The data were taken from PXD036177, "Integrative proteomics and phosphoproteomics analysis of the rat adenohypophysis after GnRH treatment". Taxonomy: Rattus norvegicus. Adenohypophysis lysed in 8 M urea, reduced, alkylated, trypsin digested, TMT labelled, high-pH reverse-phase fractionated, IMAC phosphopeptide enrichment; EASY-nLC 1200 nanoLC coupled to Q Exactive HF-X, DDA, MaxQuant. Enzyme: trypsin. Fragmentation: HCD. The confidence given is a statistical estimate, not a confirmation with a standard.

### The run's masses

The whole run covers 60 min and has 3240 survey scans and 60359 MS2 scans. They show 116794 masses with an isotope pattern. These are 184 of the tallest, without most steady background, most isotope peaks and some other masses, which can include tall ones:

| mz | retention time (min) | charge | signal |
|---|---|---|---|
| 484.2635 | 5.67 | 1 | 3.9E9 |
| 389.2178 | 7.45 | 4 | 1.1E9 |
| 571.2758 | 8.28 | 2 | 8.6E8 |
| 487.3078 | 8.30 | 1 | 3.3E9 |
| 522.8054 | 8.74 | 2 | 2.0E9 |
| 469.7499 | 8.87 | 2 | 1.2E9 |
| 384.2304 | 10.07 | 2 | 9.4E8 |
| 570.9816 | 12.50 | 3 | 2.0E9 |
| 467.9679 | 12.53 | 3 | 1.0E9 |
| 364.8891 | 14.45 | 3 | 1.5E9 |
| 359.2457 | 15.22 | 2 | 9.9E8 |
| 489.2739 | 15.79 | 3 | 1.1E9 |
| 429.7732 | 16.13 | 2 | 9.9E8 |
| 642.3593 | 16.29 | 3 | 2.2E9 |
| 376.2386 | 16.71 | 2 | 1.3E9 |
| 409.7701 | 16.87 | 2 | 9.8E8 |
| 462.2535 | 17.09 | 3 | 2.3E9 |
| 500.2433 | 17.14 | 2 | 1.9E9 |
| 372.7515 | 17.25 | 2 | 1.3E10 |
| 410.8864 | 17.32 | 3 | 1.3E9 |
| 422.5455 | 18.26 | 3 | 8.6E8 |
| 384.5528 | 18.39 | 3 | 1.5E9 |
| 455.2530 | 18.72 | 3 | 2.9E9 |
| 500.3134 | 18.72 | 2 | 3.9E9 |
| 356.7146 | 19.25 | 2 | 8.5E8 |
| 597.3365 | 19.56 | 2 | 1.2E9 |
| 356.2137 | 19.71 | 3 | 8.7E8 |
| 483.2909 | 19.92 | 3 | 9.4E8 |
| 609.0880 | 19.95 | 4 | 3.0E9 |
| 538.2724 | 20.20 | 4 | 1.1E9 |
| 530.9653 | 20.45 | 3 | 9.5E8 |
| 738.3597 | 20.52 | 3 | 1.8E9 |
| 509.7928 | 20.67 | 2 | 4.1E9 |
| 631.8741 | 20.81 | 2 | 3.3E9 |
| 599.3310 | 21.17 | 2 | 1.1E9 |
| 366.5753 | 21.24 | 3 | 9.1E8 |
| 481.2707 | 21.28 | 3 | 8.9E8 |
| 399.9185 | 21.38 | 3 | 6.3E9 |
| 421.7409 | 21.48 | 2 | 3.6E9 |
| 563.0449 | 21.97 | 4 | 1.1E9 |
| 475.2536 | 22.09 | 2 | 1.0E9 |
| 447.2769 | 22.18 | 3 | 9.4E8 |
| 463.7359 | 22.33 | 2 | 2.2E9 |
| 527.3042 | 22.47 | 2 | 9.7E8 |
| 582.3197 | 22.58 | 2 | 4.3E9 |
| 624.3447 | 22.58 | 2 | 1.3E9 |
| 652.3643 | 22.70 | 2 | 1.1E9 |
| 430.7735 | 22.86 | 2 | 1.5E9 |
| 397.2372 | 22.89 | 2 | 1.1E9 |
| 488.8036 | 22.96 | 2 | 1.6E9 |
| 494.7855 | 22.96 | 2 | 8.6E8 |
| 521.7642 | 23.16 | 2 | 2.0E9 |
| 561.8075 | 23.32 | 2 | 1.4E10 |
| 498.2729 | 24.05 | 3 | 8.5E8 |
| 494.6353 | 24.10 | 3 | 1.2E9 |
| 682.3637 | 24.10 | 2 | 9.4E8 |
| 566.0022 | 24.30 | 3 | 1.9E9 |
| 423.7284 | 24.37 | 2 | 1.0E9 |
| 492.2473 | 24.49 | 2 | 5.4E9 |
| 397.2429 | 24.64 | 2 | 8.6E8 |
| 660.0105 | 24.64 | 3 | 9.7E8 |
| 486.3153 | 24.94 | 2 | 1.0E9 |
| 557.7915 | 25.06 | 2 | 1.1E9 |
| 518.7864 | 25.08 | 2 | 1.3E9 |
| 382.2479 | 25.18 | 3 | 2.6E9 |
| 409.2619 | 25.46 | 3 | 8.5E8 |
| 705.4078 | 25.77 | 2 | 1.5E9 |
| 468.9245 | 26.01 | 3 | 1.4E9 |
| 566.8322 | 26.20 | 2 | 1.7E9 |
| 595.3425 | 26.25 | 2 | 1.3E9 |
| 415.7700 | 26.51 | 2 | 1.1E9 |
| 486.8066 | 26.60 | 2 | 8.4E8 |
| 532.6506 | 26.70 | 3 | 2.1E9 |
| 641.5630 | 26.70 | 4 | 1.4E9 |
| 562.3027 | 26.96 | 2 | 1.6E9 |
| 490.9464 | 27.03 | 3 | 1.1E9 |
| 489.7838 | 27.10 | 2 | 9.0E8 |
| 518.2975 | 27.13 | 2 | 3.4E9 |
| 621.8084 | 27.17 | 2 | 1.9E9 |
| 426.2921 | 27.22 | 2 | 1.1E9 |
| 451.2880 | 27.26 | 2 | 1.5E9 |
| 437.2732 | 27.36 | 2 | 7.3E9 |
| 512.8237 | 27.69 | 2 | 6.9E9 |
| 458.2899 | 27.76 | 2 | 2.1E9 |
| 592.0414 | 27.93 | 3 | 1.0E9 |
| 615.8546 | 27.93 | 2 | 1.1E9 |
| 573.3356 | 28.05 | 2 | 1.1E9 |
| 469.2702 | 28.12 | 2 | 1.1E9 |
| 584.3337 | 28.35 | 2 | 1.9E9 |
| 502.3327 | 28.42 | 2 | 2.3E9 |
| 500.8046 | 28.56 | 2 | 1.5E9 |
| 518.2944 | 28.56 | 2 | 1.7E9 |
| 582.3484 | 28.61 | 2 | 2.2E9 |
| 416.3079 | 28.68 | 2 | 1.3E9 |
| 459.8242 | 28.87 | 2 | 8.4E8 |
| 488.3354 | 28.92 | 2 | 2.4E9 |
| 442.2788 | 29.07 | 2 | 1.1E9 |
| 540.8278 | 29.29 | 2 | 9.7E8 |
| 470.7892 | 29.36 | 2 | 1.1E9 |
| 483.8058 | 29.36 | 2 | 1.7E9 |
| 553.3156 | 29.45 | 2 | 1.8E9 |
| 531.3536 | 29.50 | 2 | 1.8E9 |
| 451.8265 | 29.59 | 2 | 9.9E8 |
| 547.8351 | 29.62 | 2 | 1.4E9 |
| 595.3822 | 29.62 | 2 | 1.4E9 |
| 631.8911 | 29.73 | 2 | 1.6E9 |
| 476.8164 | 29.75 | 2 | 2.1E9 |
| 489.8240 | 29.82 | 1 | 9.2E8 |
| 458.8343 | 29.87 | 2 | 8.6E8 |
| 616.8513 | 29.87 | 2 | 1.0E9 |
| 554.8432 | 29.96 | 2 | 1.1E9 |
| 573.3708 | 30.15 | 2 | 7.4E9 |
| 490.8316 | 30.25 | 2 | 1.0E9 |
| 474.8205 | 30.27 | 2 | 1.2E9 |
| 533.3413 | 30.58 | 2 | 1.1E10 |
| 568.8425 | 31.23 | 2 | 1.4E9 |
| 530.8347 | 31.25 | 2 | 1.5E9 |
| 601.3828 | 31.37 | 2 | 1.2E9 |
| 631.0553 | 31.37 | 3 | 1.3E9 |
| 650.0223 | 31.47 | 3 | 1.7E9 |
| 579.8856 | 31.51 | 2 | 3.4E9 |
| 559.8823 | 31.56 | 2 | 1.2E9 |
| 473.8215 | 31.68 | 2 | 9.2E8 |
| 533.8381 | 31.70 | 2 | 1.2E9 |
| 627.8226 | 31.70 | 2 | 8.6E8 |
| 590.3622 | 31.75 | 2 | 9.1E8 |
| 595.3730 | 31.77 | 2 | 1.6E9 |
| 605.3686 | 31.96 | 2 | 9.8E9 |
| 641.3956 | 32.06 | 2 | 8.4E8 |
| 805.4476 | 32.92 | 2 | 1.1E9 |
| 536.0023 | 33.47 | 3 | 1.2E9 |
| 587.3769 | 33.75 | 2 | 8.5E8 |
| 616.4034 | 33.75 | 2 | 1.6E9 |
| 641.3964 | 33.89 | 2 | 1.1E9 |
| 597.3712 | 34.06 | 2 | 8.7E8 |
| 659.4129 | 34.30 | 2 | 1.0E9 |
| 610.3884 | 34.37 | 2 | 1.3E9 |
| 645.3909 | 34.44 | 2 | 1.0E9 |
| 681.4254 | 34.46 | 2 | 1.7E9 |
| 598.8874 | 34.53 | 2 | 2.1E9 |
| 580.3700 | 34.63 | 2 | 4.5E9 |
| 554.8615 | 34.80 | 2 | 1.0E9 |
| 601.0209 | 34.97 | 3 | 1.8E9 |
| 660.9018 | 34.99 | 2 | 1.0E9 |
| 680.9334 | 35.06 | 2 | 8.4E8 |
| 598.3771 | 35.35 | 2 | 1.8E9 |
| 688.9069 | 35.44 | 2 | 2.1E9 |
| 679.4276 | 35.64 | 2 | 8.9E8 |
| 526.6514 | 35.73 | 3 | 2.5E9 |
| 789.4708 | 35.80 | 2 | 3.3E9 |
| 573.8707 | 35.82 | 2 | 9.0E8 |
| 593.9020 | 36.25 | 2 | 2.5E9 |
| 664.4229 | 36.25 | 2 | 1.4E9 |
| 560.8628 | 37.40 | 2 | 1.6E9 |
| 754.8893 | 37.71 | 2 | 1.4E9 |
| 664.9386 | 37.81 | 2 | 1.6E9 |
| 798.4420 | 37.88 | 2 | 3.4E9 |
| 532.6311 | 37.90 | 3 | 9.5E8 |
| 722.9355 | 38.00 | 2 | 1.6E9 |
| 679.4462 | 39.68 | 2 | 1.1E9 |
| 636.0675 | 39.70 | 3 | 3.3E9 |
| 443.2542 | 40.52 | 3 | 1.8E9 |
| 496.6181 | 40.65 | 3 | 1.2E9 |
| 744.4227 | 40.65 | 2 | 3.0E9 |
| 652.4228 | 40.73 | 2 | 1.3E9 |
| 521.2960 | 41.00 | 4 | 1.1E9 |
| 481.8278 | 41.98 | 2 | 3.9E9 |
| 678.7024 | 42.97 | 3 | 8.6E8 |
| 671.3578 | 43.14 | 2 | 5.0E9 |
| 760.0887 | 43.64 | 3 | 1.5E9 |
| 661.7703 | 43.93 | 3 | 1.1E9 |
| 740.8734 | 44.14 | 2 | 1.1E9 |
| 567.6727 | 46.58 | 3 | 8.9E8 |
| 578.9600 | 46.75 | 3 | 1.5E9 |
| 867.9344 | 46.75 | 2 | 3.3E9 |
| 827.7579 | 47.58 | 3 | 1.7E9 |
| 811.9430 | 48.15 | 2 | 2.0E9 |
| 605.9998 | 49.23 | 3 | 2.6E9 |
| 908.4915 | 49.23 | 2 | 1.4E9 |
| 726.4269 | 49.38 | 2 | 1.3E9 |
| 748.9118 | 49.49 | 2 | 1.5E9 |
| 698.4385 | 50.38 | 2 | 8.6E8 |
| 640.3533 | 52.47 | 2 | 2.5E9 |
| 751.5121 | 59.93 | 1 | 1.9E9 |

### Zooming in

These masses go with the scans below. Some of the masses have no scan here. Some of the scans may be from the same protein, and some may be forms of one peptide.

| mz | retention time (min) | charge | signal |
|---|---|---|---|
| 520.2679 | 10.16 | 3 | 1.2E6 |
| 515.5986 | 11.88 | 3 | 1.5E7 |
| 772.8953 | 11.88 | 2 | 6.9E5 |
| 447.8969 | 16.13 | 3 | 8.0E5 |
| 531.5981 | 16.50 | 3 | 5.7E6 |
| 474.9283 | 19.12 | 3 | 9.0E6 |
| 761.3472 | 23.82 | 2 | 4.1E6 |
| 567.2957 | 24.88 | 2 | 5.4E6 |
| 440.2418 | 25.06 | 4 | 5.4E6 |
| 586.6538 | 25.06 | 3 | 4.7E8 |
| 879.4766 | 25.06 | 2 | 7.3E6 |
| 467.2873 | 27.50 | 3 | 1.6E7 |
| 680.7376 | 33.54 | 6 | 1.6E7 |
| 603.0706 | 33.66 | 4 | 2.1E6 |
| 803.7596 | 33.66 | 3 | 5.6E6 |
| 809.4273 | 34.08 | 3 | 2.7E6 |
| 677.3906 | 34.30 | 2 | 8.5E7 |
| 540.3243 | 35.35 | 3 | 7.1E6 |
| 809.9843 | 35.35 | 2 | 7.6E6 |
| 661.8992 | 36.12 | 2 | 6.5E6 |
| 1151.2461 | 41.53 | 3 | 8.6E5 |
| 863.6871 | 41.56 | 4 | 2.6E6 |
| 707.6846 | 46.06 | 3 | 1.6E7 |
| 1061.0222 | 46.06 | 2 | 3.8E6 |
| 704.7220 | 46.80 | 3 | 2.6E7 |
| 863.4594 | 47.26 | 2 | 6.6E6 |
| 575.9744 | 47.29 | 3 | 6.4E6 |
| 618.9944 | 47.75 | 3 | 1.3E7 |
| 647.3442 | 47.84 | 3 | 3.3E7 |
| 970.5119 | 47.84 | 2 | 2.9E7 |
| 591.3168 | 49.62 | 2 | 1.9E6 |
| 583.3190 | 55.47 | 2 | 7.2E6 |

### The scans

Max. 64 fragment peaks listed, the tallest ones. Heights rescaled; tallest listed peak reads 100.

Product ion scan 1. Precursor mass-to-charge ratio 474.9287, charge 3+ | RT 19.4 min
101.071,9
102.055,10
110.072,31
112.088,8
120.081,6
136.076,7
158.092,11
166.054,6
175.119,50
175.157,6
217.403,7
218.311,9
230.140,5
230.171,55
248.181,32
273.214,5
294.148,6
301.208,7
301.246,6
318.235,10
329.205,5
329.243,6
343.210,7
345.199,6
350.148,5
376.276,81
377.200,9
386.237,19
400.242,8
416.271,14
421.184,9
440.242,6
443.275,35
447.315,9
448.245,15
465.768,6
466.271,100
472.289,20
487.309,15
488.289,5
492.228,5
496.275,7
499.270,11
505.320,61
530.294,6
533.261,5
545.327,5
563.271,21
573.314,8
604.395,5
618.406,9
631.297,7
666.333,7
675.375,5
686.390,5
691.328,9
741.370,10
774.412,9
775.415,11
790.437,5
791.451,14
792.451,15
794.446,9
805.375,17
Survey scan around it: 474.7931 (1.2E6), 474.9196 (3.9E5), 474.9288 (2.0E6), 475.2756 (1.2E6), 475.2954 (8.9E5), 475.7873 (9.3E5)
Possible peptides: {"(+229.16)-M(+15.99)ADQNLEK(+229.16)": "99%"}
From: Vesicle transport protein USE1 (Use1, A0A8I6A1D9)
Peak identities:
m/z 101.071: immonium Q
m/z 102.055: immonium E
m/z 230.171: tag ion
m/z 376.276: y1
m/z 448.245: b2
m/z 487.309: y2-H2O
m/z 488.289: y2-NH3
m/z 499.270: b3-CH4SO
m/z 505.320: y2
m/z 563.271: b3
m/z 618.406: y3
m/z 691.328: b4
m/z 741.370: b5-CH4SO
m/z 805.375: b5

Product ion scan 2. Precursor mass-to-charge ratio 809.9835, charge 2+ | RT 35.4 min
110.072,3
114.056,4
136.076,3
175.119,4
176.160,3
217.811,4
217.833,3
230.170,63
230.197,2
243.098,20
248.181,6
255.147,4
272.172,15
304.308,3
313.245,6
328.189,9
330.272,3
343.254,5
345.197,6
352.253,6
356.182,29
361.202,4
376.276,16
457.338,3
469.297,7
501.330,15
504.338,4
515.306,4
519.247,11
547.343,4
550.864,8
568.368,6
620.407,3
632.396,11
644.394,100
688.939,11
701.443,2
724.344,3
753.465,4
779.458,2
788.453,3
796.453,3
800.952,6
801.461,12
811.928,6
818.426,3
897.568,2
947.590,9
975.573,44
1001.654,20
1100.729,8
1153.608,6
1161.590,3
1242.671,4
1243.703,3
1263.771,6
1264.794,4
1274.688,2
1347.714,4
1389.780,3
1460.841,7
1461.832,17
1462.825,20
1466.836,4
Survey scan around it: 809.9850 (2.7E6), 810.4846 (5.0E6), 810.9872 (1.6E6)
Possible peptides: {"(+42.01)-AELYVK(+229.16)PGNK(+229.16)": "99%"}
From: Steroid receptor RNA activator 1 (Sra1, Q6QGW5)
Peak identities:
m/z 114.056: b1
m/z 136.076: immonium Y
m/z 230.170: tag ion
m/z 243.098: b2
m/z 328.189: a3
m/z 356.182: b3
m/z 376.276: y1
m/z 457.338: internal-VK(+229.16)
m/z 501.330: y5^2
m/z 519.247: b4
m/z 547.343: y3
m/z 550.864: y6^2
m/z 632.396: y7^2
m/z 644.394: y4
m/z 688.939: y8^2
m/z 753.465: y9^2
m/z 975.573: b6
m/z 1001.654: y5
m/z 1100.729: y6

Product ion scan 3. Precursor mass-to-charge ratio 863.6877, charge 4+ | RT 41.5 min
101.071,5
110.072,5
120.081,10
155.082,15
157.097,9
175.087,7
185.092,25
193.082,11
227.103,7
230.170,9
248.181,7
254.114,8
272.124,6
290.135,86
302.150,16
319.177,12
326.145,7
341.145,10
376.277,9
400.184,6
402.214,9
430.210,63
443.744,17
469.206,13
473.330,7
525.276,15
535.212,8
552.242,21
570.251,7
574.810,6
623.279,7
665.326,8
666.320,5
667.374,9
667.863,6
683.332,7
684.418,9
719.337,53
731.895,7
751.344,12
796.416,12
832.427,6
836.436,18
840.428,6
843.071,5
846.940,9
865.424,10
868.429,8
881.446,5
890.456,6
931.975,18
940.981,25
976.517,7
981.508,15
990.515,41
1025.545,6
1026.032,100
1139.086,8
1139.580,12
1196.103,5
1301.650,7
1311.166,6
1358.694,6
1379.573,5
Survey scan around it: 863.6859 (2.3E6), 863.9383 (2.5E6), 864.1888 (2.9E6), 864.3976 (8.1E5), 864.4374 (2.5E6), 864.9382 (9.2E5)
Possible peptides: {"(+229.16)-SLSSEENK(+229.16)EETSTVAPENQTIPGFQPSS": "99%"}
From: a variant or close relative of Steroid receptor RNA activator 1 (Sra1, Q6QGW5)
Peak identities:
m/z 101.071: immonium Q
m/z 120.081: immonium F
m/z 155.082: internal-PG
m/z 157.097: internal-PS-CO
m/z 185.092: internal-PS
m/z 193.082: y2
m/z 227.103: internal-PE
m/z 230.170: tag ion
m/z 272.124: y3-H2O
m/z 290.135: y3
m/z 302.150: internal-PGF
m/z 341.145: internal-PEN
m/z 400.184: y4-H2O
m/z 430.210: internal-PGFQ
m/z 469.206: internal-PENQ
m/z 570.251: internal-PENQT
m/z 667.374: b8^2
m/z 719.337: y7
m/z 731.895: b9^2
m/z 796.416: b10^2
m/z 832.427: y8
m/z 846.940: b11^2
m/z 881.446: b12-H2O^2
m/z 890.456: b12^2
m/z 931.975: b13-H2O^2
m/z 940.981: b13^2
m/z 981.508: b14-H2O^2
m/z 990.515: b14^2
m/z 1026.032: b15^2
m/z 1139.086: b17^2
m/z 1139.580: b17^2 M+1
m/z 1196.103: b18^2
m/z 1301.650: b20-H2O^2
m/z 1358.694: b21-NH3^2

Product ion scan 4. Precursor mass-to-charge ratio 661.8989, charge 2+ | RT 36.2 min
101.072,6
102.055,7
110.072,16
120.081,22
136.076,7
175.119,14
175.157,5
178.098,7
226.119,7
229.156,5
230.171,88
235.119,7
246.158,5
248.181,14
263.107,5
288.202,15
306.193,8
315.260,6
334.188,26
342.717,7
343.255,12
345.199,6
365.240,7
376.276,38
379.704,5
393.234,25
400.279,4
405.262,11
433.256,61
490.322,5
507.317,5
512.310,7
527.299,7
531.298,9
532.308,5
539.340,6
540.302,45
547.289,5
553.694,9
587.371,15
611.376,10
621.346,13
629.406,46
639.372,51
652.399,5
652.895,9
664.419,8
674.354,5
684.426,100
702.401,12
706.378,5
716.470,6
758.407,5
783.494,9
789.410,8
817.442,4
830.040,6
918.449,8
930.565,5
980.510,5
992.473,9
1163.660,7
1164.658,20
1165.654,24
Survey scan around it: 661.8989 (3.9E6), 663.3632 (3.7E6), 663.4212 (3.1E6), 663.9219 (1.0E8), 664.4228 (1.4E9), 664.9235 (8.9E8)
Possible peptides: {"(+229.16)-YFVPPNK(+229.16)": "99%"}
From: Pyruvate dehydrogenase phosphatase regulatory subunit, mitochondrial (Pdpr, A0A8I5ZQQ3)
Peak identities:
m/z 120.081: immonium F
m/z 136.076: immonium Y
m/z 230.171: tag ion
m/z 342.717: y4^2
m/z 365.240: a1
m/z 376.276: y1
m/z 393.234: b1
m/z 490.322: y2
m/z 512.310: a2
m/z 540.302: b2
m/z 587.371: y3
m/z 611.376: a3
m/z 639.372: b3
m/z 652.895: precursor-H2O^2
m/z 684.426: y4
m/z 783.494: y5
m/z 930.565: y6

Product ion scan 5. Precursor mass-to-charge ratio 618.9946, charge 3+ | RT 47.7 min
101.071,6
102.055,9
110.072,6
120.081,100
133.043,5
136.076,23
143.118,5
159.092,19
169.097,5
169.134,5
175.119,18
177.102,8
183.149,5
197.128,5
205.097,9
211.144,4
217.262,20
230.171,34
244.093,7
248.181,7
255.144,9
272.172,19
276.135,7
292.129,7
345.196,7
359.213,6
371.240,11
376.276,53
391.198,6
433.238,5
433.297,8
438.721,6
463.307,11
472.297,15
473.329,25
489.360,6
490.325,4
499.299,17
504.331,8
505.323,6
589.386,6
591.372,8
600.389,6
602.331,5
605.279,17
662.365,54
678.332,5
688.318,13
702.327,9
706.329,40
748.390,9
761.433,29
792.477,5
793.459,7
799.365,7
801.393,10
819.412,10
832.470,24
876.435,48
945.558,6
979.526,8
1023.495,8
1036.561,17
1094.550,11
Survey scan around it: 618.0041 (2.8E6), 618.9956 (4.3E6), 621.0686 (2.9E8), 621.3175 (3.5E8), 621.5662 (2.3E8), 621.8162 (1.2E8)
Possible peptides: {"(+229.16)-DMETIGFAVYQVPR": "99%"}
From: Calpain-1 catalytic subunit (Capn1, P97571)
Peak identities:
m/z 101.071: immonium Q
m/z 102.055: immonium E
m/z 120.081: immonium F
m/z 136.076: immonium Y
m/z 169.134: internal-VP-CO
m/z 175.119: y1
m/z 177.102: internal-GF-CO
m/z 197.128: internal-VP
m/z 205.097: internal-GF
m/z 230.171: tag ion
m/z 255.144: y2-NH3
m/z 272.172: y2
m/z 276.135: internal-GFA
m/z 292.129: internal-YQ
m/z 345.196: b1
m/z 371.240: y3
m/z 391.198: internal-VYQ
m/z 499.299: y4
m/z 605.279: b3
m/z 662.365: y5
m/z 678.332: a4
m/z 688.318: b4-H2O
m/z 706.329: b4
m/z 761.433: y6
m/z 801.393: b5-H2O
m/z 819.412: b5
m/z 832.470: y7
m/z 876.435: b6
m/z 979.526: y8
m/z 1023.495: b7
m/z 1036.561: y9
m/z 1094.550: b8

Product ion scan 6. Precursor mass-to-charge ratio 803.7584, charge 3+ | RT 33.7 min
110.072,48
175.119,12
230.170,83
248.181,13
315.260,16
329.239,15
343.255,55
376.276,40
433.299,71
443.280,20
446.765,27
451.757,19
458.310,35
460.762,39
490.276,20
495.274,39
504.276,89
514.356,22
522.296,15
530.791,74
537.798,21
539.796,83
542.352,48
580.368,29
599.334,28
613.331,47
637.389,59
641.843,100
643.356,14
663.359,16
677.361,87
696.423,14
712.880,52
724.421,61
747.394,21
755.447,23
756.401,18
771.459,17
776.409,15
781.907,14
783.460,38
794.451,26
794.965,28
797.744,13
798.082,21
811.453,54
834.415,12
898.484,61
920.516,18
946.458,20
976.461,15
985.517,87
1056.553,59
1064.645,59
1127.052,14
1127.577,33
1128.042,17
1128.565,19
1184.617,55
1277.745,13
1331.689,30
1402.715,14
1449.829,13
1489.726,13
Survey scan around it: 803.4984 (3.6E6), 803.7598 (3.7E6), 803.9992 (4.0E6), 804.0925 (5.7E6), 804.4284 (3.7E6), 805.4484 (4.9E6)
Possible peptides: {"(+229.16)-LPQQSHSAFGAASSSSGFGK(+229.16)": "99%"}
From: ATP-dependent RNA helicase DDX42 (Ddx42, A0A8I5ZLP6)
Peak identities:
m/z 110.072: immonium H
m/z 230.170: tag ion
m/z 315.260: a1
m/z 343.255: b1
m/z 376.276: y1
m/z 433.299: y2
m/z 451.757: b6-H2O^2
m/z 460.762: b6^2
m/z 495.274: b7-H2O^2
m/z 504.276: b7^2
m/z 530.791: b8-H2O^2
m/z 539.796: b8^2
m/z 580.368: y3
m/z 613.331: b9^2
m/z 637.389: y4
m/z 641.843: b10^2
m/z 677.361: b11^2
m/z 696.423: b4
m/z 712.880: b12^2
m/z 724.421: y5
m/z 747.394: b13-H2O^2
m/z 756.401: b13^2
m/z 783.460: b5
m/z 798.082: precursor-NH3^3
m/z 811.453: y6
m/z 834.415: b15-H2O^2
m/z 898.484: y7
m/z 920.516: b6
m/z 985.517: y8
m/z 1056.553: y9
m/z 1184.617: y11
m/z 1331.689: y12
m/z 1402.715: y13

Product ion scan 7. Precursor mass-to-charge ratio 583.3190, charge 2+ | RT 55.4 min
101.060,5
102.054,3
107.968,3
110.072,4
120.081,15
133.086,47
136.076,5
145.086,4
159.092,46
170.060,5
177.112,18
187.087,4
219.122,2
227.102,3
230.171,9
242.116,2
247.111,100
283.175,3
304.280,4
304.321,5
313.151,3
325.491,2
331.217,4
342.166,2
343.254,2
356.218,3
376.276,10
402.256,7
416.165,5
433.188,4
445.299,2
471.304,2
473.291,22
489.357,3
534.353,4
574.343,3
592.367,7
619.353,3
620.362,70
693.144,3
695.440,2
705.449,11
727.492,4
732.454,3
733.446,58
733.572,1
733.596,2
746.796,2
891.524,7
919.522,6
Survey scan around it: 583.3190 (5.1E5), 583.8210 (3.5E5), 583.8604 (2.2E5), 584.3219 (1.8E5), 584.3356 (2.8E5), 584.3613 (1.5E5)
Possible peptides: {"(+229.16)-TAAFIWPM": "98%"}
From: ATP-dependent RNA helicase DDX42 (Ddx42, A0A8I5ZLP6)
Peak identities:
m/z 120.081: immonium F
m/z 159.092: immonium W
m/z 230.171: tag ion
m/z 247.111: y2
m/z 331.217: b1
m/z 402.256: b2
m/z 433.188: y3
m/z 445.299: a3
m/z 473.291: b3
m/z 592.367: a4
m/z 620.362: b4
m/z 705.449: a5
m/z 733.446: b5
m/z 891.524: a6
m/z 919.522: b6

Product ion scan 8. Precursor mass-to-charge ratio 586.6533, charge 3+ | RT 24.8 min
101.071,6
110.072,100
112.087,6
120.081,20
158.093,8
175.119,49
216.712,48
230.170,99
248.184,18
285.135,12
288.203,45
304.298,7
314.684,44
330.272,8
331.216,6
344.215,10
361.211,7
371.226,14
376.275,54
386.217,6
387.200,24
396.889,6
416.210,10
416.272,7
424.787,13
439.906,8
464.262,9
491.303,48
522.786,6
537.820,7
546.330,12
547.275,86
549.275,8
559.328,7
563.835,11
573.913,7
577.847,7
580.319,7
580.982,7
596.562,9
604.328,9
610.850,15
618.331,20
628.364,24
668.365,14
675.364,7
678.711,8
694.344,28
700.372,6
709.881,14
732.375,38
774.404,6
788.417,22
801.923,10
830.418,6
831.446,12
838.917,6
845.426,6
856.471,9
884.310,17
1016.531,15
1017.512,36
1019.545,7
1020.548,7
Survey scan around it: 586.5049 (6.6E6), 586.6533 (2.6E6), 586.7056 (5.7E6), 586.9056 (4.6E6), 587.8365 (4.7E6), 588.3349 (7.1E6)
Possible peptides: {"(+229.16)-VSSDNVADLHDK(+229.16)": "99%"}
From: Proteasome subunit beta type-5 (Psmb5, P28075)
Peak identities:
m/z 110.072: immonium H
m/z 230.170: tag ion
m/z 314.684: y3^2
m/z 371.226: y4^2
m/z 376.275: y1
m/z 416.272: b2
m/z 464.262: y6^2
m/z 491.303: y2
m/z 580.982: precursor-NH3^3
m/z 618.331: b4
m/z 628.364: y3
m/z 732.375: b5
m/z 831.446: b6
m/z 856.471: y5
m/z 1017.512: b8

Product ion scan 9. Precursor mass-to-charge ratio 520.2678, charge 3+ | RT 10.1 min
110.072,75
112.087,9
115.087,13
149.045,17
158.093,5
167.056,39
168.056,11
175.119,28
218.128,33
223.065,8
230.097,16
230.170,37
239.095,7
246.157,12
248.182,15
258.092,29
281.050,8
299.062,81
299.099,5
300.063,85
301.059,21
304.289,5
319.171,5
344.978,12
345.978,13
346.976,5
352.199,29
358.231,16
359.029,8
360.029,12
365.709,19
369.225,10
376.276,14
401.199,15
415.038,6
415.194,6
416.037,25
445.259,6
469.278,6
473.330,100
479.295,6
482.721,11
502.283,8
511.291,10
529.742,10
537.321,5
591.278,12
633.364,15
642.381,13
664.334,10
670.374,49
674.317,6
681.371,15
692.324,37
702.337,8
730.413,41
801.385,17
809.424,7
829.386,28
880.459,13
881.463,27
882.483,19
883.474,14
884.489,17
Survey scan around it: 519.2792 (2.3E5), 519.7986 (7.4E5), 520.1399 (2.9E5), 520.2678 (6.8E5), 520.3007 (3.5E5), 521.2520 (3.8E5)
Possible peptides: {"(+229.16)-SC(+57.02)NTHPC(+57.02)PK(+229.16)": "99%"}
From: Papilin, proteoglycan-like sulfated glycoprotein (Papln, D3ZD40)
Peak identities:
m/z 110.072: immonium H
m/z 230.170: tag ion
m/z 365.709: y4^2
m/z 376.276: y1
m/z 415.194: b5^2
m/z 473.330: y2
m/z 591.278: b3
m/z 633.364: y3
m/z 664.334: a4
m/z 674.317: b4-H2O
m/z 692.324: b4
m/z 730.413: y4
m/z 801.385: a5
m/z 829.386: b5

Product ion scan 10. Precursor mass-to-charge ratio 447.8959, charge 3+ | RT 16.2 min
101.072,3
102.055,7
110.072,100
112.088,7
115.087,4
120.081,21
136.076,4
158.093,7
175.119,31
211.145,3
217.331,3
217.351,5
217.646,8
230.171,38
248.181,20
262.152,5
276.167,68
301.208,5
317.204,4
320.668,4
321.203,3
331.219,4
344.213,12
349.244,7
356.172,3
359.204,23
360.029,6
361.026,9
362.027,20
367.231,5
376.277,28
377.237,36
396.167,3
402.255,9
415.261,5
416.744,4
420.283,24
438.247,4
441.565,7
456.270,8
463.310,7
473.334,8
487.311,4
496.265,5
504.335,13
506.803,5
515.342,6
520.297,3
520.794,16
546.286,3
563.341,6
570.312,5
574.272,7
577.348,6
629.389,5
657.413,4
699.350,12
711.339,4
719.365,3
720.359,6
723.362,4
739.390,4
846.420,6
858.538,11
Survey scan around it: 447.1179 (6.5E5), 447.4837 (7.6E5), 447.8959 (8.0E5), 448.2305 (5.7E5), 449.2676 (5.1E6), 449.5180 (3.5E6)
Possible peptides: {"(+229.16)-NPEEFHPSR": "99%"}
From: Cytochrome P450 (Cyp2s1, D4A820)
Peak identities:
m/z 102.055: immonium E
m/z 110.072: immonium H
m/z 112.088: immonium R-NH3
m/z 120.081: immonium F
m/z 158.093: y1-NH3
m/z 175.119: y1
m/z 230.171: tag ion
m/z 262.152: y2
m/z 344.213: b1
m/z 359.204: y3
m/z 496.265: y4
m/z 570.312: b3
m/z 699.350: b4
m/z 846.420: b5

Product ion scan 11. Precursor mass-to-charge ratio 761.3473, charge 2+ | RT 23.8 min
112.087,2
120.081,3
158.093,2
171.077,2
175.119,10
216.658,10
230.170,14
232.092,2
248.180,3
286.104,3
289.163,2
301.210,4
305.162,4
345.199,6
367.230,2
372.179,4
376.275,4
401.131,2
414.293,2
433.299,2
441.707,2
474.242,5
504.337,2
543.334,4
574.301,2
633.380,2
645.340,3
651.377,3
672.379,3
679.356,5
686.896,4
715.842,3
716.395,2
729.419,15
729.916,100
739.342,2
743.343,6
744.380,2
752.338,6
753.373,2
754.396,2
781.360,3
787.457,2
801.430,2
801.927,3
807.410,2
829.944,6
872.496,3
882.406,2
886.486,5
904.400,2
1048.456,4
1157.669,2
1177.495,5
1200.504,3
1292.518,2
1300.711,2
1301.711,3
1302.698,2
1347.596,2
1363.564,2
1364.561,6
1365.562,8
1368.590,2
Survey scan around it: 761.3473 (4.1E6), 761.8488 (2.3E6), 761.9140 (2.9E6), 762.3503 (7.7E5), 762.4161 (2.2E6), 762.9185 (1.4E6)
Possible peptides: {"(+229.16)-DEGSYTC(+57.02)SAFR": "99%"}
From: Papilin, proteoglycan-like sulfated glycoprotein (Papln, D3ZD40)
Peak identities:
m/z 112.087: immonium R-NH3
m/z 120.081: immonium F
m/z 158.093: y1-NH3
m/z 175.119: y1
m/z 230.170: tag ion
m/z 305.162: y2-NH3
m/z 345.199: b1
m/z 474.242: b2
m/z 752.338: precursor-H2O^2
m/z 781.360: b5
m/z 882.406: b6
m/z 904.400: y7
m/z 1048.456: y9
m/z 1177.495: y10
m/z 1200.504: b9

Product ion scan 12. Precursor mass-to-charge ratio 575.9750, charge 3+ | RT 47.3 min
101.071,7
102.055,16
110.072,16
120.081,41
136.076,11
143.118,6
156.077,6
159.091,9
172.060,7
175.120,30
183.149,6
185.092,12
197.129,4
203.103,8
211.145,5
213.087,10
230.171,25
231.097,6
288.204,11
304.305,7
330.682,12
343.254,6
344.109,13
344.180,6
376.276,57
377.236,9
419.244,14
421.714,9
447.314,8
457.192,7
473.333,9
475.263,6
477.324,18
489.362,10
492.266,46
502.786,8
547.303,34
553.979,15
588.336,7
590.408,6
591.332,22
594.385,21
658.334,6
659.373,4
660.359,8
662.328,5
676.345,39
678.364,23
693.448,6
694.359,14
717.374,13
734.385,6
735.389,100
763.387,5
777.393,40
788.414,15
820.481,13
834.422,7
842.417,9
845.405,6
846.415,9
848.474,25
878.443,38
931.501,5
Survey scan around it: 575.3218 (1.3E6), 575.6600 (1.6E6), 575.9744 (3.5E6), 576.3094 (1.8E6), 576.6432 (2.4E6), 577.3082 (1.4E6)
Possible peptides: {"(+229.16)-FDVSGLTTEQMLR": "99%"}
From: Exopolyphosphatase PRUNE1 (Prune1, Q6AYG3)
Peak identities:
m/z 101.071: immonium Q
m/z 102.055: immonium E
m/z 120.081: immonium F
m/z 175.120: y1
m/z 185.092: internal-TT-H2O
m/z 203.103: internal-TT
m/z 213.087: internal-TE-H2O
m/z 230.171: tag ion
m/z 231.097: internal-TE
m/z 288.204: y2
m/z 377.236: b1
m/z 419.244: y3
m/z 492.266: b2
m/z 547.303: y4
m/z 591.332: b3
m/z 658.334: y5-H2O
m/z 660.359: b4-H2O
m/z 676.345: y5
m/z 678.364: b4
m/z 717.374: b5-H2O
m/z 735.389: b5
m/z 777.393: y6
m/z 820.481: a6
m/z 848.474: b6
m/z 878.443: y7

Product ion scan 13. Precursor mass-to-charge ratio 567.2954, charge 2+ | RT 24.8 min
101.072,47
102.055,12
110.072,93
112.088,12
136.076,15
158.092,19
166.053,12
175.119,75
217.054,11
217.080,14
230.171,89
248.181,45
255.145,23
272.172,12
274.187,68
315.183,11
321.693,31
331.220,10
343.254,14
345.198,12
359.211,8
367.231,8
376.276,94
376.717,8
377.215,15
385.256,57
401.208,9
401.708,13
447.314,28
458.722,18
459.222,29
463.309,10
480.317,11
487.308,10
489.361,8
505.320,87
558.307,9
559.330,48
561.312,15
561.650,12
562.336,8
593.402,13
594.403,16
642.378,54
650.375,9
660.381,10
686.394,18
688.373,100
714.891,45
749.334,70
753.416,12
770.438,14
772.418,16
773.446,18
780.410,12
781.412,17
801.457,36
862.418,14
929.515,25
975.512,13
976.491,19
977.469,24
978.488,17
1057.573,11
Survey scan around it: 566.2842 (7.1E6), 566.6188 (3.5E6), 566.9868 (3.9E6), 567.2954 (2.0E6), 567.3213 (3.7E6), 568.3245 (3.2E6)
Possible peptides: {"(+229.16)-DTMGDLPR": "98%"}
From: Neuronal pentraxin-2 (Nptx2, P97738)
Peak identities:
m/z 112.088: immonium R-NH3
m/z 158.092: y1-NH3
m/z 175.119: y1
m/z 230.171: tag ion
m/z 255.145: y2-NH3
m/z 272.172: y2
m/z 345.198: b1
m/z 385.256: y3
m/z 749.334: b5
m/z 862.418: b6

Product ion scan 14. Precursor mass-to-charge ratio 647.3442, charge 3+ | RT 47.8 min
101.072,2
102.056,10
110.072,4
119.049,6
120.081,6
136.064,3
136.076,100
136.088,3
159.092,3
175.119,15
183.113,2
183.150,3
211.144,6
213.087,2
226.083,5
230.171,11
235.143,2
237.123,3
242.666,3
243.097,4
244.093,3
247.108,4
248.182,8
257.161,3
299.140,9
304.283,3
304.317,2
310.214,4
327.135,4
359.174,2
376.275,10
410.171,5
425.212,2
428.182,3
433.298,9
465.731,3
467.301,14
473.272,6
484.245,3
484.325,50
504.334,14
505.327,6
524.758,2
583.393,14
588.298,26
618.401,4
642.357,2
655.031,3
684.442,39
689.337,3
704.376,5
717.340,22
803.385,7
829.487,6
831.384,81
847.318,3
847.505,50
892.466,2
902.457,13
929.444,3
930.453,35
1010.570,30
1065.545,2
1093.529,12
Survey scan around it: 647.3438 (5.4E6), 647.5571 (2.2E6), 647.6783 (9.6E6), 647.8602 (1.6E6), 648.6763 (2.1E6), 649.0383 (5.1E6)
Possible peptides: {"(+229.16)-GWDENVYYTVPLVR": "99%"}
From: Nipsnap homolog 1 (Nipsnap1, A0A8I6ALY8)
Peak identities:
m/z 102.056: immonium E
m/z 136.076: immonium Y
m/z 159.092: immonium W
m/z 175.119: y1
m/z 183.150: internal-PL-CO
m/z 211.144: internal-PL
m/z 226.083: internal-EN-H2O
m/z 230.171: tag ion
m/z 242.666: y4^2
m/z 244.093: internal-EN
m/z 257.161: y2-NH3
m/z 299.140: internal-YY-CO
m/z 310.214: internal-VPL
m/z 327.135: internal-YY
m/z 410.171: internal-YYT-H2O
m/z 428.182: internal-YYT
m/z 467.301: y4-NH3
m/z 473.272: b2
m/z 484.325: y4
m/z 583.393: y5
m/z 588.298: b3
m/z 684.442: y6
m/z 717.340: b4
m/z 803.385: a5
m/z 829.487: y7-H2O
m/z 831.384: b5
m/z 847.505: y7
m/z 902.457: a6
m/z 930.453: b6
m/z 1010.570: y8

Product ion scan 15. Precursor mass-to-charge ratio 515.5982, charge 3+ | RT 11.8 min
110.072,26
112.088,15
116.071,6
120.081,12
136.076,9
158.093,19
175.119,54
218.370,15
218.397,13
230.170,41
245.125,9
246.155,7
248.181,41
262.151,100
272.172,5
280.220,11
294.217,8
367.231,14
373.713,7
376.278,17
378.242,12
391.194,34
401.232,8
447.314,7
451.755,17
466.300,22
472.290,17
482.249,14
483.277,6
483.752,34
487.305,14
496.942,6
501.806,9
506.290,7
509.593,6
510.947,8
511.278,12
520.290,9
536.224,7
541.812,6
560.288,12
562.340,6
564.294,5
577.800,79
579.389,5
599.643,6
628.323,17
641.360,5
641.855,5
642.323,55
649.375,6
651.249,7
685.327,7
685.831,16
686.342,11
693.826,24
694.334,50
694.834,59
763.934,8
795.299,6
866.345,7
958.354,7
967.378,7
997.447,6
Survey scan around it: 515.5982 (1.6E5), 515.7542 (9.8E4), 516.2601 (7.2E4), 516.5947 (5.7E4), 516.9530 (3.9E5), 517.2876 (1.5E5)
Possible peptides: {"(+229.16)-K(+229.16)YC(+57.02)EDESR": "99%"}
From: Symplekin scaffold protein (Sympk, A0A0G2K1E5)
Peak identities:
m/z 112.088: immonium R-NH3
m/z 136.076: immonium Y
m/z 158.093: y1-NH3
m/z 175.119: y1
m/z 230.170: tag ion
m/z 245.125: y2-NH3
m/z 262.151: y2
m/z 294.217: b1^2
m/z 367.231: b2-NH3^2
m/z 391.194: y3
m/z 509.593: precursor-H2O^3
m/z 511.278: b4-H2O^2
m/z 520.290: b4^2
m/z 577.800: b5^2
m/z 642.323: b6^2
m/z 685.831: b7^2
m/z 795.299: y6
m/z 958.354: y7

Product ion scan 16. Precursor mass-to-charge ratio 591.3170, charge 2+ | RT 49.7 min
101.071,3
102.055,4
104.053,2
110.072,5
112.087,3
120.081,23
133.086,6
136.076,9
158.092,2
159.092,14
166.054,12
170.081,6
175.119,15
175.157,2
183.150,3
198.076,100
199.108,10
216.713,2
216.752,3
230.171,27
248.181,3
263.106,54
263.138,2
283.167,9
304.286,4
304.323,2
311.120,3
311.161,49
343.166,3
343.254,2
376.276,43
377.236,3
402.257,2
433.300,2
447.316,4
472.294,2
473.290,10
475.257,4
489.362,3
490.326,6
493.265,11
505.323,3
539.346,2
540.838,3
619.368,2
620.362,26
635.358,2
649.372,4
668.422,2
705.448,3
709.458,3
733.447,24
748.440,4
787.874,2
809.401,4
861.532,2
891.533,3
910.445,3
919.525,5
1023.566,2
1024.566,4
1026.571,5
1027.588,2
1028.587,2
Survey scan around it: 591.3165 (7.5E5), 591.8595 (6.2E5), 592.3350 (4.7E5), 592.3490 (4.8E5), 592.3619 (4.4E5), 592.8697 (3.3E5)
Against scan 7, the neutral mass is about 16.00 Da heavier. Recurring here: scan 7's b2, b3, b4, b5 and b6. Shifted by that mass: scan 7's y2 to 263.106.
Possible peptides: {"(+229.16)-TAAFIWPM(+15.99)": "95%"}
From: ATP-dependent RNA helicase DDX42 (Ddx42, A0A8I5ZLP6)
Peak identities:
m/z 102.055: y1-CH4SO
m/z 104.053: immonium M
m/z 120.081: immonium F
m/z 159.092: immonium W
m/z 166.054: y1
m/z 199.108: y2-CH4SO
m/z 230.171: tag ion
m/z 263.106: y2
m/z 402.257: b2
m/z 473.290: b3
m/z 620.362: b4
m/z 705.448: a5
m/z 733.447: b5
m/z 891.533: a6
m/z 919.525: b6

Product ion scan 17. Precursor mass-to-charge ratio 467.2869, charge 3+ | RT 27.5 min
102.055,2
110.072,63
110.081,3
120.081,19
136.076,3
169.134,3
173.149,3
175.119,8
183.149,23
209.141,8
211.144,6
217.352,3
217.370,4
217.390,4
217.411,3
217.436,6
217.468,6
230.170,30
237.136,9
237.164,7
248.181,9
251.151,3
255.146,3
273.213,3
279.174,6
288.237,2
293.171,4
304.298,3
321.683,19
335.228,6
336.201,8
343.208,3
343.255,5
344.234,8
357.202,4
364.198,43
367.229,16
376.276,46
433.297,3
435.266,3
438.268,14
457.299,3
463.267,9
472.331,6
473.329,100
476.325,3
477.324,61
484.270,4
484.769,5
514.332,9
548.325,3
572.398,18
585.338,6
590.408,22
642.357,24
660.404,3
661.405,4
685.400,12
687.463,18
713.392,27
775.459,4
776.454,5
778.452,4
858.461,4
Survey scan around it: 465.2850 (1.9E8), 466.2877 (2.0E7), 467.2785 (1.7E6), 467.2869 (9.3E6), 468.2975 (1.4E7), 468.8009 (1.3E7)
Possible peptides: {"(+229.16)-HAFGAPLTK(+229.16)": "99%"}
From: Short-chain specific acyl-CoA dehydrogenase, mitochondrial (Acads, P15651)
Peak identities:
m/z 110.072: immonium H
m/z 120.081: immonium F
m/z 183.149: internal-PL-CO
m/z 211.144: internal-PL
m/z 230.170: tag ion
m/z 293.171: b3^2
m/z 321.683: b4^2
m/z 335.228: y4-H2O^2
m/z 344.234: y4^2
m/z 357.202: b5^2
m/z 367.229: b1
m/z 376.276: y1
m/z 438.268: b2
m/z 477.324: y2
m/z 572.398: y3-H2O
m/z 585.338: b3
m/z 590.408: y3
m/z 642.357: b4
m/z 685.400: a5
m/z 687.463: y4
m/z 713.392: b5

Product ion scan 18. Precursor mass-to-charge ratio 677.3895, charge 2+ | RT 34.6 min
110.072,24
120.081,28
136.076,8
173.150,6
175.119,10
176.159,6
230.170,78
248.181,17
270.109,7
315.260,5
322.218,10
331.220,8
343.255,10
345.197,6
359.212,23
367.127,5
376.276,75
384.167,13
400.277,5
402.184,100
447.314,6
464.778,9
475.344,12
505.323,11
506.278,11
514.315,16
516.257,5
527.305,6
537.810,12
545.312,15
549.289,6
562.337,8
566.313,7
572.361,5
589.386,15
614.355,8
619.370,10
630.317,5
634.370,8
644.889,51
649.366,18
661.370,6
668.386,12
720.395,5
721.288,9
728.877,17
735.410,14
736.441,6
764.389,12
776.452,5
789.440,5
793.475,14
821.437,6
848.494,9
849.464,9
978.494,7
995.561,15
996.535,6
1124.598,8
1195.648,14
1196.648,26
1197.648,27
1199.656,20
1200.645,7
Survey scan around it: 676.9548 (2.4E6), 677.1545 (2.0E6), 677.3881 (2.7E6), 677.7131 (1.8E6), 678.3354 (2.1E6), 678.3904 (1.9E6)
Possible peptides: {"(+229.16)-EFLTEEK(+229.16)": "99%"}
From: Ribosomal protein S6 kinase (Rps6ka4, D3ZSB7)
Peak identities:
m/z 120.081: immonium F
m/z 230.170: tag ion
m/z 331.220: a1
m/z 359.212: b1
m/z 376.276: y1
m/z 505.323: y2
m/z 506.278: b2
m/z 619.370: b3
m/z 634.370: y3
m/z 668.386: precursor-H2O^2
m/z 735.410: y4
m/z 848.494: y5
m/z 849.464: b5
m/z 978.494: b6
m/z 995.561: y6

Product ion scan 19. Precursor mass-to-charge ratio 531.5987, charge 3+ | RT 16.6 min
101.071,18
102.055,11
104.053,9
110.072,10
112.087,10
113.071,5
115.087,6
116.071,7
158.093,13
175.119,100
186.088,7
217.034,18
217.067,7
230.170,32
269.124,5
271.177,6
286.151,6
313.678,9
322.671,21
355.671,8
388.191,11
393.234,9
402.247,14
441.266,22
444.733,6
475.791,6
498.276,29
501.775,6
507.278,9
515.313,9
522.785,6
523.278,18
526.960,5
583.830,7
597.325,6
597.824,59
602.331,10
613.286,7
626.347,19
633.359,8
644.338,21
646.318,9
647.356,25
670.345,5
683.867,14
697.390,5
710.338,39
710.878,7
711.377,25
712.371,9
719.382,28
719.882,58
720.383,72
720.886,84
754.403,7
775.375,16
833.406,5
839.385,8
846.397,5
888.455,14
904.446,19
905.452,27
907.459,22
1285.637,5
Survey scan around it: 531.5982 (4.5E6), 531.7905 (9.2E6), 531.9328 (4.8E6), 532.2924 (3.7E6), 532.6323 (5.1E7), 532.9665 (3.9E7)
Possible peptides: {"(+229.16)-GPGGQQEPDWHR": "99%"}
From: Papilin, proteoglycan-like sulfated glycoprotein (Papln, D3ZD40)
Peak identities:
m/z 101.071: immonium Q
m/z 102.055: immonium E
m/z 110.072: immonium H
m/z 112.087: immonium R-NH3
m/z 158.093: y1-NH3
m/z 175.119: y1
m/z 230.170: tag ion
m/z 355.671: y5^2
m/z 441.266: b3
m/z 613.286: y4
m/z 626.347: b5
m/z 710.338: y5
m/z 754.403: b6
m/z 839.385: y6

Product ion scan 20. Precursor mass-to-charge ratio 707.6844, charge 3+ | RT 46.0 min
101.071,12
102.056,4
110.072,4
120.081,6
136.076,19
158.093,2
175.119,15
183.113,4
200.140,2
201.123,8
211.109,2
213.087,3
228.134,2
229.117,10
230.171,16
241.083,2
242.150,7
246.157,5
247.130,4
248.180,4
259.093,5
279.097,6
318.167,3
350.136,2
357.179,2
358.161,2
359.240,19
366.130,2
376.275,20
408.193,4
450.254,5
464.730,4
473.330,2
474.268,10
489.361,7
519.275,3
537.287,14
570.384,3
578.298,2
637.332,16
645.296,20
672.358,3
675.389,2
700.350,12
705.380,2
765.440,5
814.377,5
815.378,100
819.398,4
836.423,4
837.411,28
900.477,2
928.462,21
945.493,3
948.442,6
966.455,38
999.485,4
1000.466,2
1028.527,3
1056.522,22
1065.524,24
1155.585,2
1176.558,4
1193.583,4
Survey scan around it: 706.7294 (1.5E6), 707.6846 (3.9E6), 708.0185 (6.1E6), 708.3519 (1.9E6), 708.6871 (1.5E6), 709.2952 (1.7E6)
Possible peptides: {"(+229.16)-GYSYDLQVEEAYDLAR": "99%"}
From: Proteasome subunit beta type-5 (Psmb5, P28075)
Peak identities:
m/z 101.071: immonium Q
m/z 102.056: immonium E
m/z 136.076: immonium Y
m/z 158.093: y1-NH3
m/z 175.119: y1
m/z 200.140: internal-QV-CO
m/z 201.123: internal-DL-CO
m/z 228.134: internal-QV
m/z 229.117: internal-DL
m/z 230.171: tag ion
m/z 241.083: internal-EE-H2O
m/z 242.150: internal-LQ
m/z 246.157: y2
m/z 259.093: internal-EE
m/z 279.097: internal-YD
m/z 350.136: internal-AYD
m/z 357.179: internal-DLQ
m/z 358.161: internal-VEE
m/z 359.240: y3
m/z 366.130: internal-SYD
m/z 450.254: b2
m/z 474.268: y4
m/z 519.275: b3-H2O
m/z 537.287: b3
m/z 637.332: y5
m/z 672.358: a4
m/z 700.350: b4
m/z 815.378: b5
m/z 819.398: y7-H2O
m/z 837.411: y7
m/z 928.462: b6
m/z 948.442: y8-H2O
m/z 966.455: y8
m/z 1028.527: a7
m/z 1056.522: b7
m/z 1065.524: y9
m/z 1155.585: b8
m/z 1176.558: y10-NH3
m/z 1193.583: y10

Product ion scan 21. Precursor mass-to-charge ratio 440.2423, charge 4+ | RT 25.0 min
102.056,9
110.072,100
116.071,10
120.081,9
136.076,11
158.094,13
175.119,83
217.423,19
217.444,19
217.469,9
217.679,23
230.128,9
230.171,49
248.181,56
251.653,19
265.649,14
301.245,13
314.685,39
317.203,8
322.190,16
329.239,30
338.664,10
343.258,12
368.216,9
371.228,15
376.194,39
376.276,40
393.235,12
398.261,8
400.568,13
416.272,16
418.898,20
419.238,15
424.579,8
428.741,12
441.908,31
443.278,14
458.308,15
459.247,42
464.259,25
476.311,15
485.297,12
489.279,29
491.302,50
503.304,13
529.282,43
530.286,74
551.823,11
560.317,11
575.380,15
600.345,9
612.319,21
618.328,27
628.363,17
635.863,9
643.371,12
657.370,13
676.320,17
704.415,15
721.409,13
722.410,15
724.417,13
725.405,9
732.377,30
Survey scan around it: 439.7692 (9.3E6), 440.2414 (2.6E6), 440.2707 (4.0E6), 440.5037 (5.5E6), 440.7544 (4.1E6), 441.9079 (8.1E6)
The same neutral mass as scan 8, at another charge and at about the same time. Recurring here: that scan's b4, b5, y1, y2, y3, y3^2, y4^2 and y6^2.
Possible peptides: {"(+229.16)-VSSDNVADLHDK(+229.16)": "99%"}
From: Proteasome subunit beta type-5 (Psmb5, P28075)
Peak identities:
m/z 110.072: immonium H
m/z 230.171: tag ion
m/z 301.245: a1
m/z 314.685: y3^2
m/z 329.239: b1
m/z 371.228: y4^2
m/z 376.276: y1
m/z 398.261: b2-H2O
m/z 416.272: b2
m/z 428.741: y5^2
m/z 464.259: y6^2
m/z 485.297: b3-H2O
m/z 491.302: y2
m/z 503.304: b3
m/z 618.328: b4
m/z 628.363: y3
m/z 724.417: y4-NH3
m/z 732.377: b5

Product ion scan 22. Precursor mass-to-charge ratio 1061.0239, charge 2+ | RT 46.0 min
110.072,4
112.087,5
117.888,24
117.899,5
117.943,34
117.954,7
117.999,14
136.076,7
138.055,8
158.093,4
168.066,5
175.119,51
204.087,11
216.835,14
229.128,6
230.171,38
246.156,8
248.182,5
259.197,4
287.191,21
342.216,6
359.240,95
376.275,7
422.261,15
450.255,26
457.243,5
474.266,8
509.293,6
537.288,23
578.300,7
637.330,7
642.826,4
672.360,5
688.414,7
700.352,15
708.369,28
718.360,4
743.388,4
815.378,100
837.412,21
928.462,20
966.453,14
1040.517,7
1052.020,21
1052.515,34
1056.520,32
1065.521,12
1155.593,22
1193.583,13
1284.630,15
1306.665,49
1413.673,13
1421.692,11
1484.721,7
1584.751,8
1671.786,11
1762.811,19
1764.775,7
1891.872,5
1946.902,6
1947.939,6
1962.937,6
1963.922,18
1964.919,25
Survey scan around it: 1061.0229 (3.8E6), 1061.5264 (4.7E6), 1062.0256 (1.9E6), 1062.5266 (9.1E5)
Same neutral mass as scan 20, in a different charge state and at about the same time. The peaks in common include that scan's y2, y3, y4, y5, y7, y8, y9 and y10.
Possible peptides: {"(+229.16)-GYSYDLQVEEAYDLAR": "99%"}
From: Proteasome subunit beta type-5 (Psmb5, P28075)
Peak identities:
m/z 112.087: immonium R-NH3
m/z 136.076: immonium Y
m/z 158.093: y1-NH3
m/z 175.119: y1
m/z 229.128: y2-NH3
m/z 230.171: tag ion
m/z 246.156: y2
m/z 259.197: a1
m/z 287.191: b1
m/z 342.216: y3-NH3
m/z 359.240: y3
m/z 422.261: a2
m/z 450.255: b2
m/z 457.243: y4-NH3
m/z 474.266: y4
m/z 509.293: a3
m/z 537.288: b3
m/z 637.330: y5
m/z 672.360: a4
m/z 700.352: b4
m/z 708.369: y6
m/z 815.378: b5
m/z 837.412: y7
m/z 928.462: b6
m/z 966.453: y8
m/z 1052.020: precursor-H2O^2
m/z 1052.515: precursor-NH3^2
m/z 1056.520: b7
m/z 1065.521: y9
m/z 1155.593: b8
m/z 1193.583: y10
m/z 1284.630: b9
m/z 1306.665: y11
m/z 1413.673: b10
m/z 1421.692: y12
m/z 1484.721: b11
m/z 1584.751: y13
m/z 1671.786: y14
m/z 1762.811: b13

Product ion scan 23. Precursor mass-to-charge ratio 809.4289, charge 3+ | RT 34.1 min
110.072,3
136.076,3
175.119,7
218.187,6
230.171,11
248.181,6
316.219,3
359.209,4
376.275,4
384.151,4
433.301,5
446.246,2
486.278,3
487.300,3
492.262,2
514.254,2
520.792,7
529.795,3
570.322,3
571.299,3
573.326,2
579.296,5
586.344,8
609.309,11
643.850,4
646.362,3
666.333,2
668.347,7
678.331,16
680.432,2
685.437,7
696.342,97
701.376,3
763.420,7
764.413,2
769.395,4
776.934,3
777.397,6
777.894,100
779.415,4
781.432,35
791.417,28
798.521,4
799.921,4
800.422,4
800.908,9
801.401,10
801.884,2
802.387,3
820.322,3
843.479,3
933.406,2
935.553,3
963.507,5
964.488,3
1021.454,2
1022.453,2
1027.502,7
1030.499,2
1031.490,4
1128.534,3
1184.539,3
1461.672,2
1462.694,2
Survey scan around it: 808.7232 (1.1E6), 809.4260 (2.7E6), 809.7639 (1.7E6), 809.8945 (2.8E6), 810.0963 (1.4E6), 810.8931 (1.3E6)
Possible peptides: {"(+229.16)-LHTVYQSVELPETHQM(+15.99)LR": "90%"}
From: Short-chain specific acyl-CoA dehydrogenase, mitochondrial (Acads, P15651)
Peak identities:
m/z 110.072: immonium H
m/z 136.076: immonium Y
m/z 175.119: y1
m/z 230.171: tag ion
m/z 486.278: b6^2
m/z 514.254: y8^2
m/z 520.792: b7-H2O^2
m/z 529.795: b7^2
m/z 570.322: b8-H2O^2
m/z 643.850: b9^2
m/z 680.432: b4
m/z 801.401: y6
m/z 963.507: y8-CH4SO
m/z 1027.502: y8

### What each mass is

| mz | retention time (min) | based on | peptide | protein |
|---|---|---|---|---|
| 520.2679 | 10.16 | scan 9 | (+229.16)-SC(+57.02)NTHPC(+57.02)PK(+229.16) | Papln |
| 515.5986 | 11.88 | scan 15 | (+229.16)-K(+229.16)YC(+57.02)EDESR | Sympk |
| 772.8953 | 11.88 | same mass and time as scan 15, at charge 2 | (+229.16)-K(+229.16)YC(+57.02)EDESR | Sympk |
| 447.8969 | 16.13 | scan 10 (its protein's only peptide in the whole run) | (+229.16)-NPEEFHPSR | Cyp2s1 (rests on one peptide) |
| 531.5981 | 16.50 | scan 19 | (+229.16)-GPGGQQEPDWHR | Papln |
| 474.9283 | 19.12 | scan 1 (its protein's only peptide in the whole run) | (+229.16)-M(+15.99)ADQNLEK(+229.16) | Use1 (rests on one peptide) |
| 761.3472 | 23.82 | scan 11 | (+229.16)-DEGSYTC(+57.02)SAFR | Papln |
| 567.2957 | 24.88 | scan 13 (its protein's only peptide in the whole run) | (+229.16)-DTMGDLPR | Nptx2 (rests on one peptide) |
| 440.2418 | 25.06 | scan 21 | (+229.16)-VSSDNVADLHDK(+229.16) | Psmb5 |
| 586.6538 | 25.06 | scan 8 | (+229.16)-VSSDNVADLHDK(+229.16) | Psmb5 |
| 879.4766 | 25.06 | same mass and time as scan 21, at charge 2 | (+229.16)-VSSDNVADLHDK(+229.16) | Psmb5 |
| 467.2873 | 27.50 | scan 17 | (+229.16)-HAFGAPLTK(+229.16) | Acads |
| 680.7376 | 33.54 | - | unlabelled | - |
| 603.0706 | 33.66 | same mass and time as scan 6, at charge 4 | (+229.16)-LPQQSHSAFGAASSSSGFGK(+229.16) | Ddx42 |
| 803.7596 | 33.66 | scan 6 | (+229.16)-LPQQSHSAFGAASSSSGFGK(+229.16) | Ddx42 |
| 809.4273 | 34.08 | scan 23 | (+229.16)-LHTVYQSVELPETHQM(+15.99)LR | Acads |
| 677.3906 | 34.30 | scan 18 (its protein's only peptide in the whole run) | (+229.16)-EFLTEEK(+229.16) | Rps6ka4 (rests on one peptide) |
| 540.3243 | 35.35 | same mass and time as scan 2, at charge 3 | (+42.01)-AELYVK(+229.16)PGNK(+229.16) | Sra1 |
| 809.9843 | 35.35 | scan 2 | (+42.01)-AELYVK(+229.16)PGNK(+229.16) | Sra1 |
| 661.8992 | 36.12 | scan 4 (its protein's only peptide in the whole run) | (+229.16)-YFVPPNK(+229.16) | Pdpr (rests on one peptide) |
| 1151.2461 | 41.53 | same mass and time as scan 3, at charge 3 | (+229.16)-SLSSEENK(+229.16)EETSTVAPENQTIPGFQPSS | a variant or close relative of Sra1 |
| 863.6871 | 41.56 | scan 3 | (+229.16)-SLSSEENK(+229.16)EETSTVAPENQTIPGFQPSS | a variant or close relative of Sra1 |
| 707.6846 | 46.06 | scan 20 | (+229.16)-GYSYDLQVEEAYDLAR | Psmb5 |
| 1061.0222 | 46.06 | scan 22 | (+229.16)-GYSYDLQVEEAYDLAR | Psmb5 |
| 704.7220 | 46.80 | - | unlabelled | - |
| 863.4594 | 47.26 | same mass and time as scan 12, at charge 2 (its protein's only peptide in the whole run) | (+229.16)-FDVSGLTTEQMLR | Prune1 (rests on one peptide) |
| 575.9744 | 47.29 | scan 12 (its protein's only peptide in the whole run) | (+229.16)-FDVSGLTTEQMLR | Prune1 (rests on one peptide) |
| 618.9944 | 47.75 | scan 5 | (+229.16)-DMETIGFAVYQVPR | Capn1 |
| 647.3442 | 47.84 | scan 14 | (+229.16)-GWDENVYYTVPLVR | Nipsnap1 |
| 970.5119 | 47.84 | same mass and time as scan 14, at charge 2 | (+229.16)-GWDENVYYTVPLVR | Nipsnap1 |
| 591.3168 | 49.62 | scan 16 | (+229.16)-TAAFIWPM(+15.99) | Ddx42 |
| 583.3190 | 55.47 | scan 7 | (+229.16)-TAAFIWPM | Ddx42 |

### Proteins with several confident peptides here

- Scans 2 and 3: 2 peptides of Steroid receptor RNA activator 1 (Sra1, Q6QGW5) or of its close relatives.
- Scans 6, 7 and 16: 2 peptides of ATP-dependent RNA helicase DDX42 (Ddx42, A0A8I5ZLP6). These scans cover residues 85-104 and 358-365 of its 983 residues.
- Scans 8, 20, 21 and 22: 2 peptides of Proteasome subunit beta type-5 (Psmb5, P28075). These scans cover residues 201-216 and 246-257 of its 263 residues.
- Scans 9, 11 and 19: 3 peptides of Papilin, proteoglycan-like sulfated glycoprotein (Papln, D3ZD40). These scans cover residues 409-417, 880-891 and 1243-1253 of its 1328 residues.
- Scans 17 and 23: 2 peptides of Short-chain specific acyl-CoA dehydrogenase, mitochondrial (Acads, P15651). These scans cover residues 25-42 and 298-306 of its 412 residues.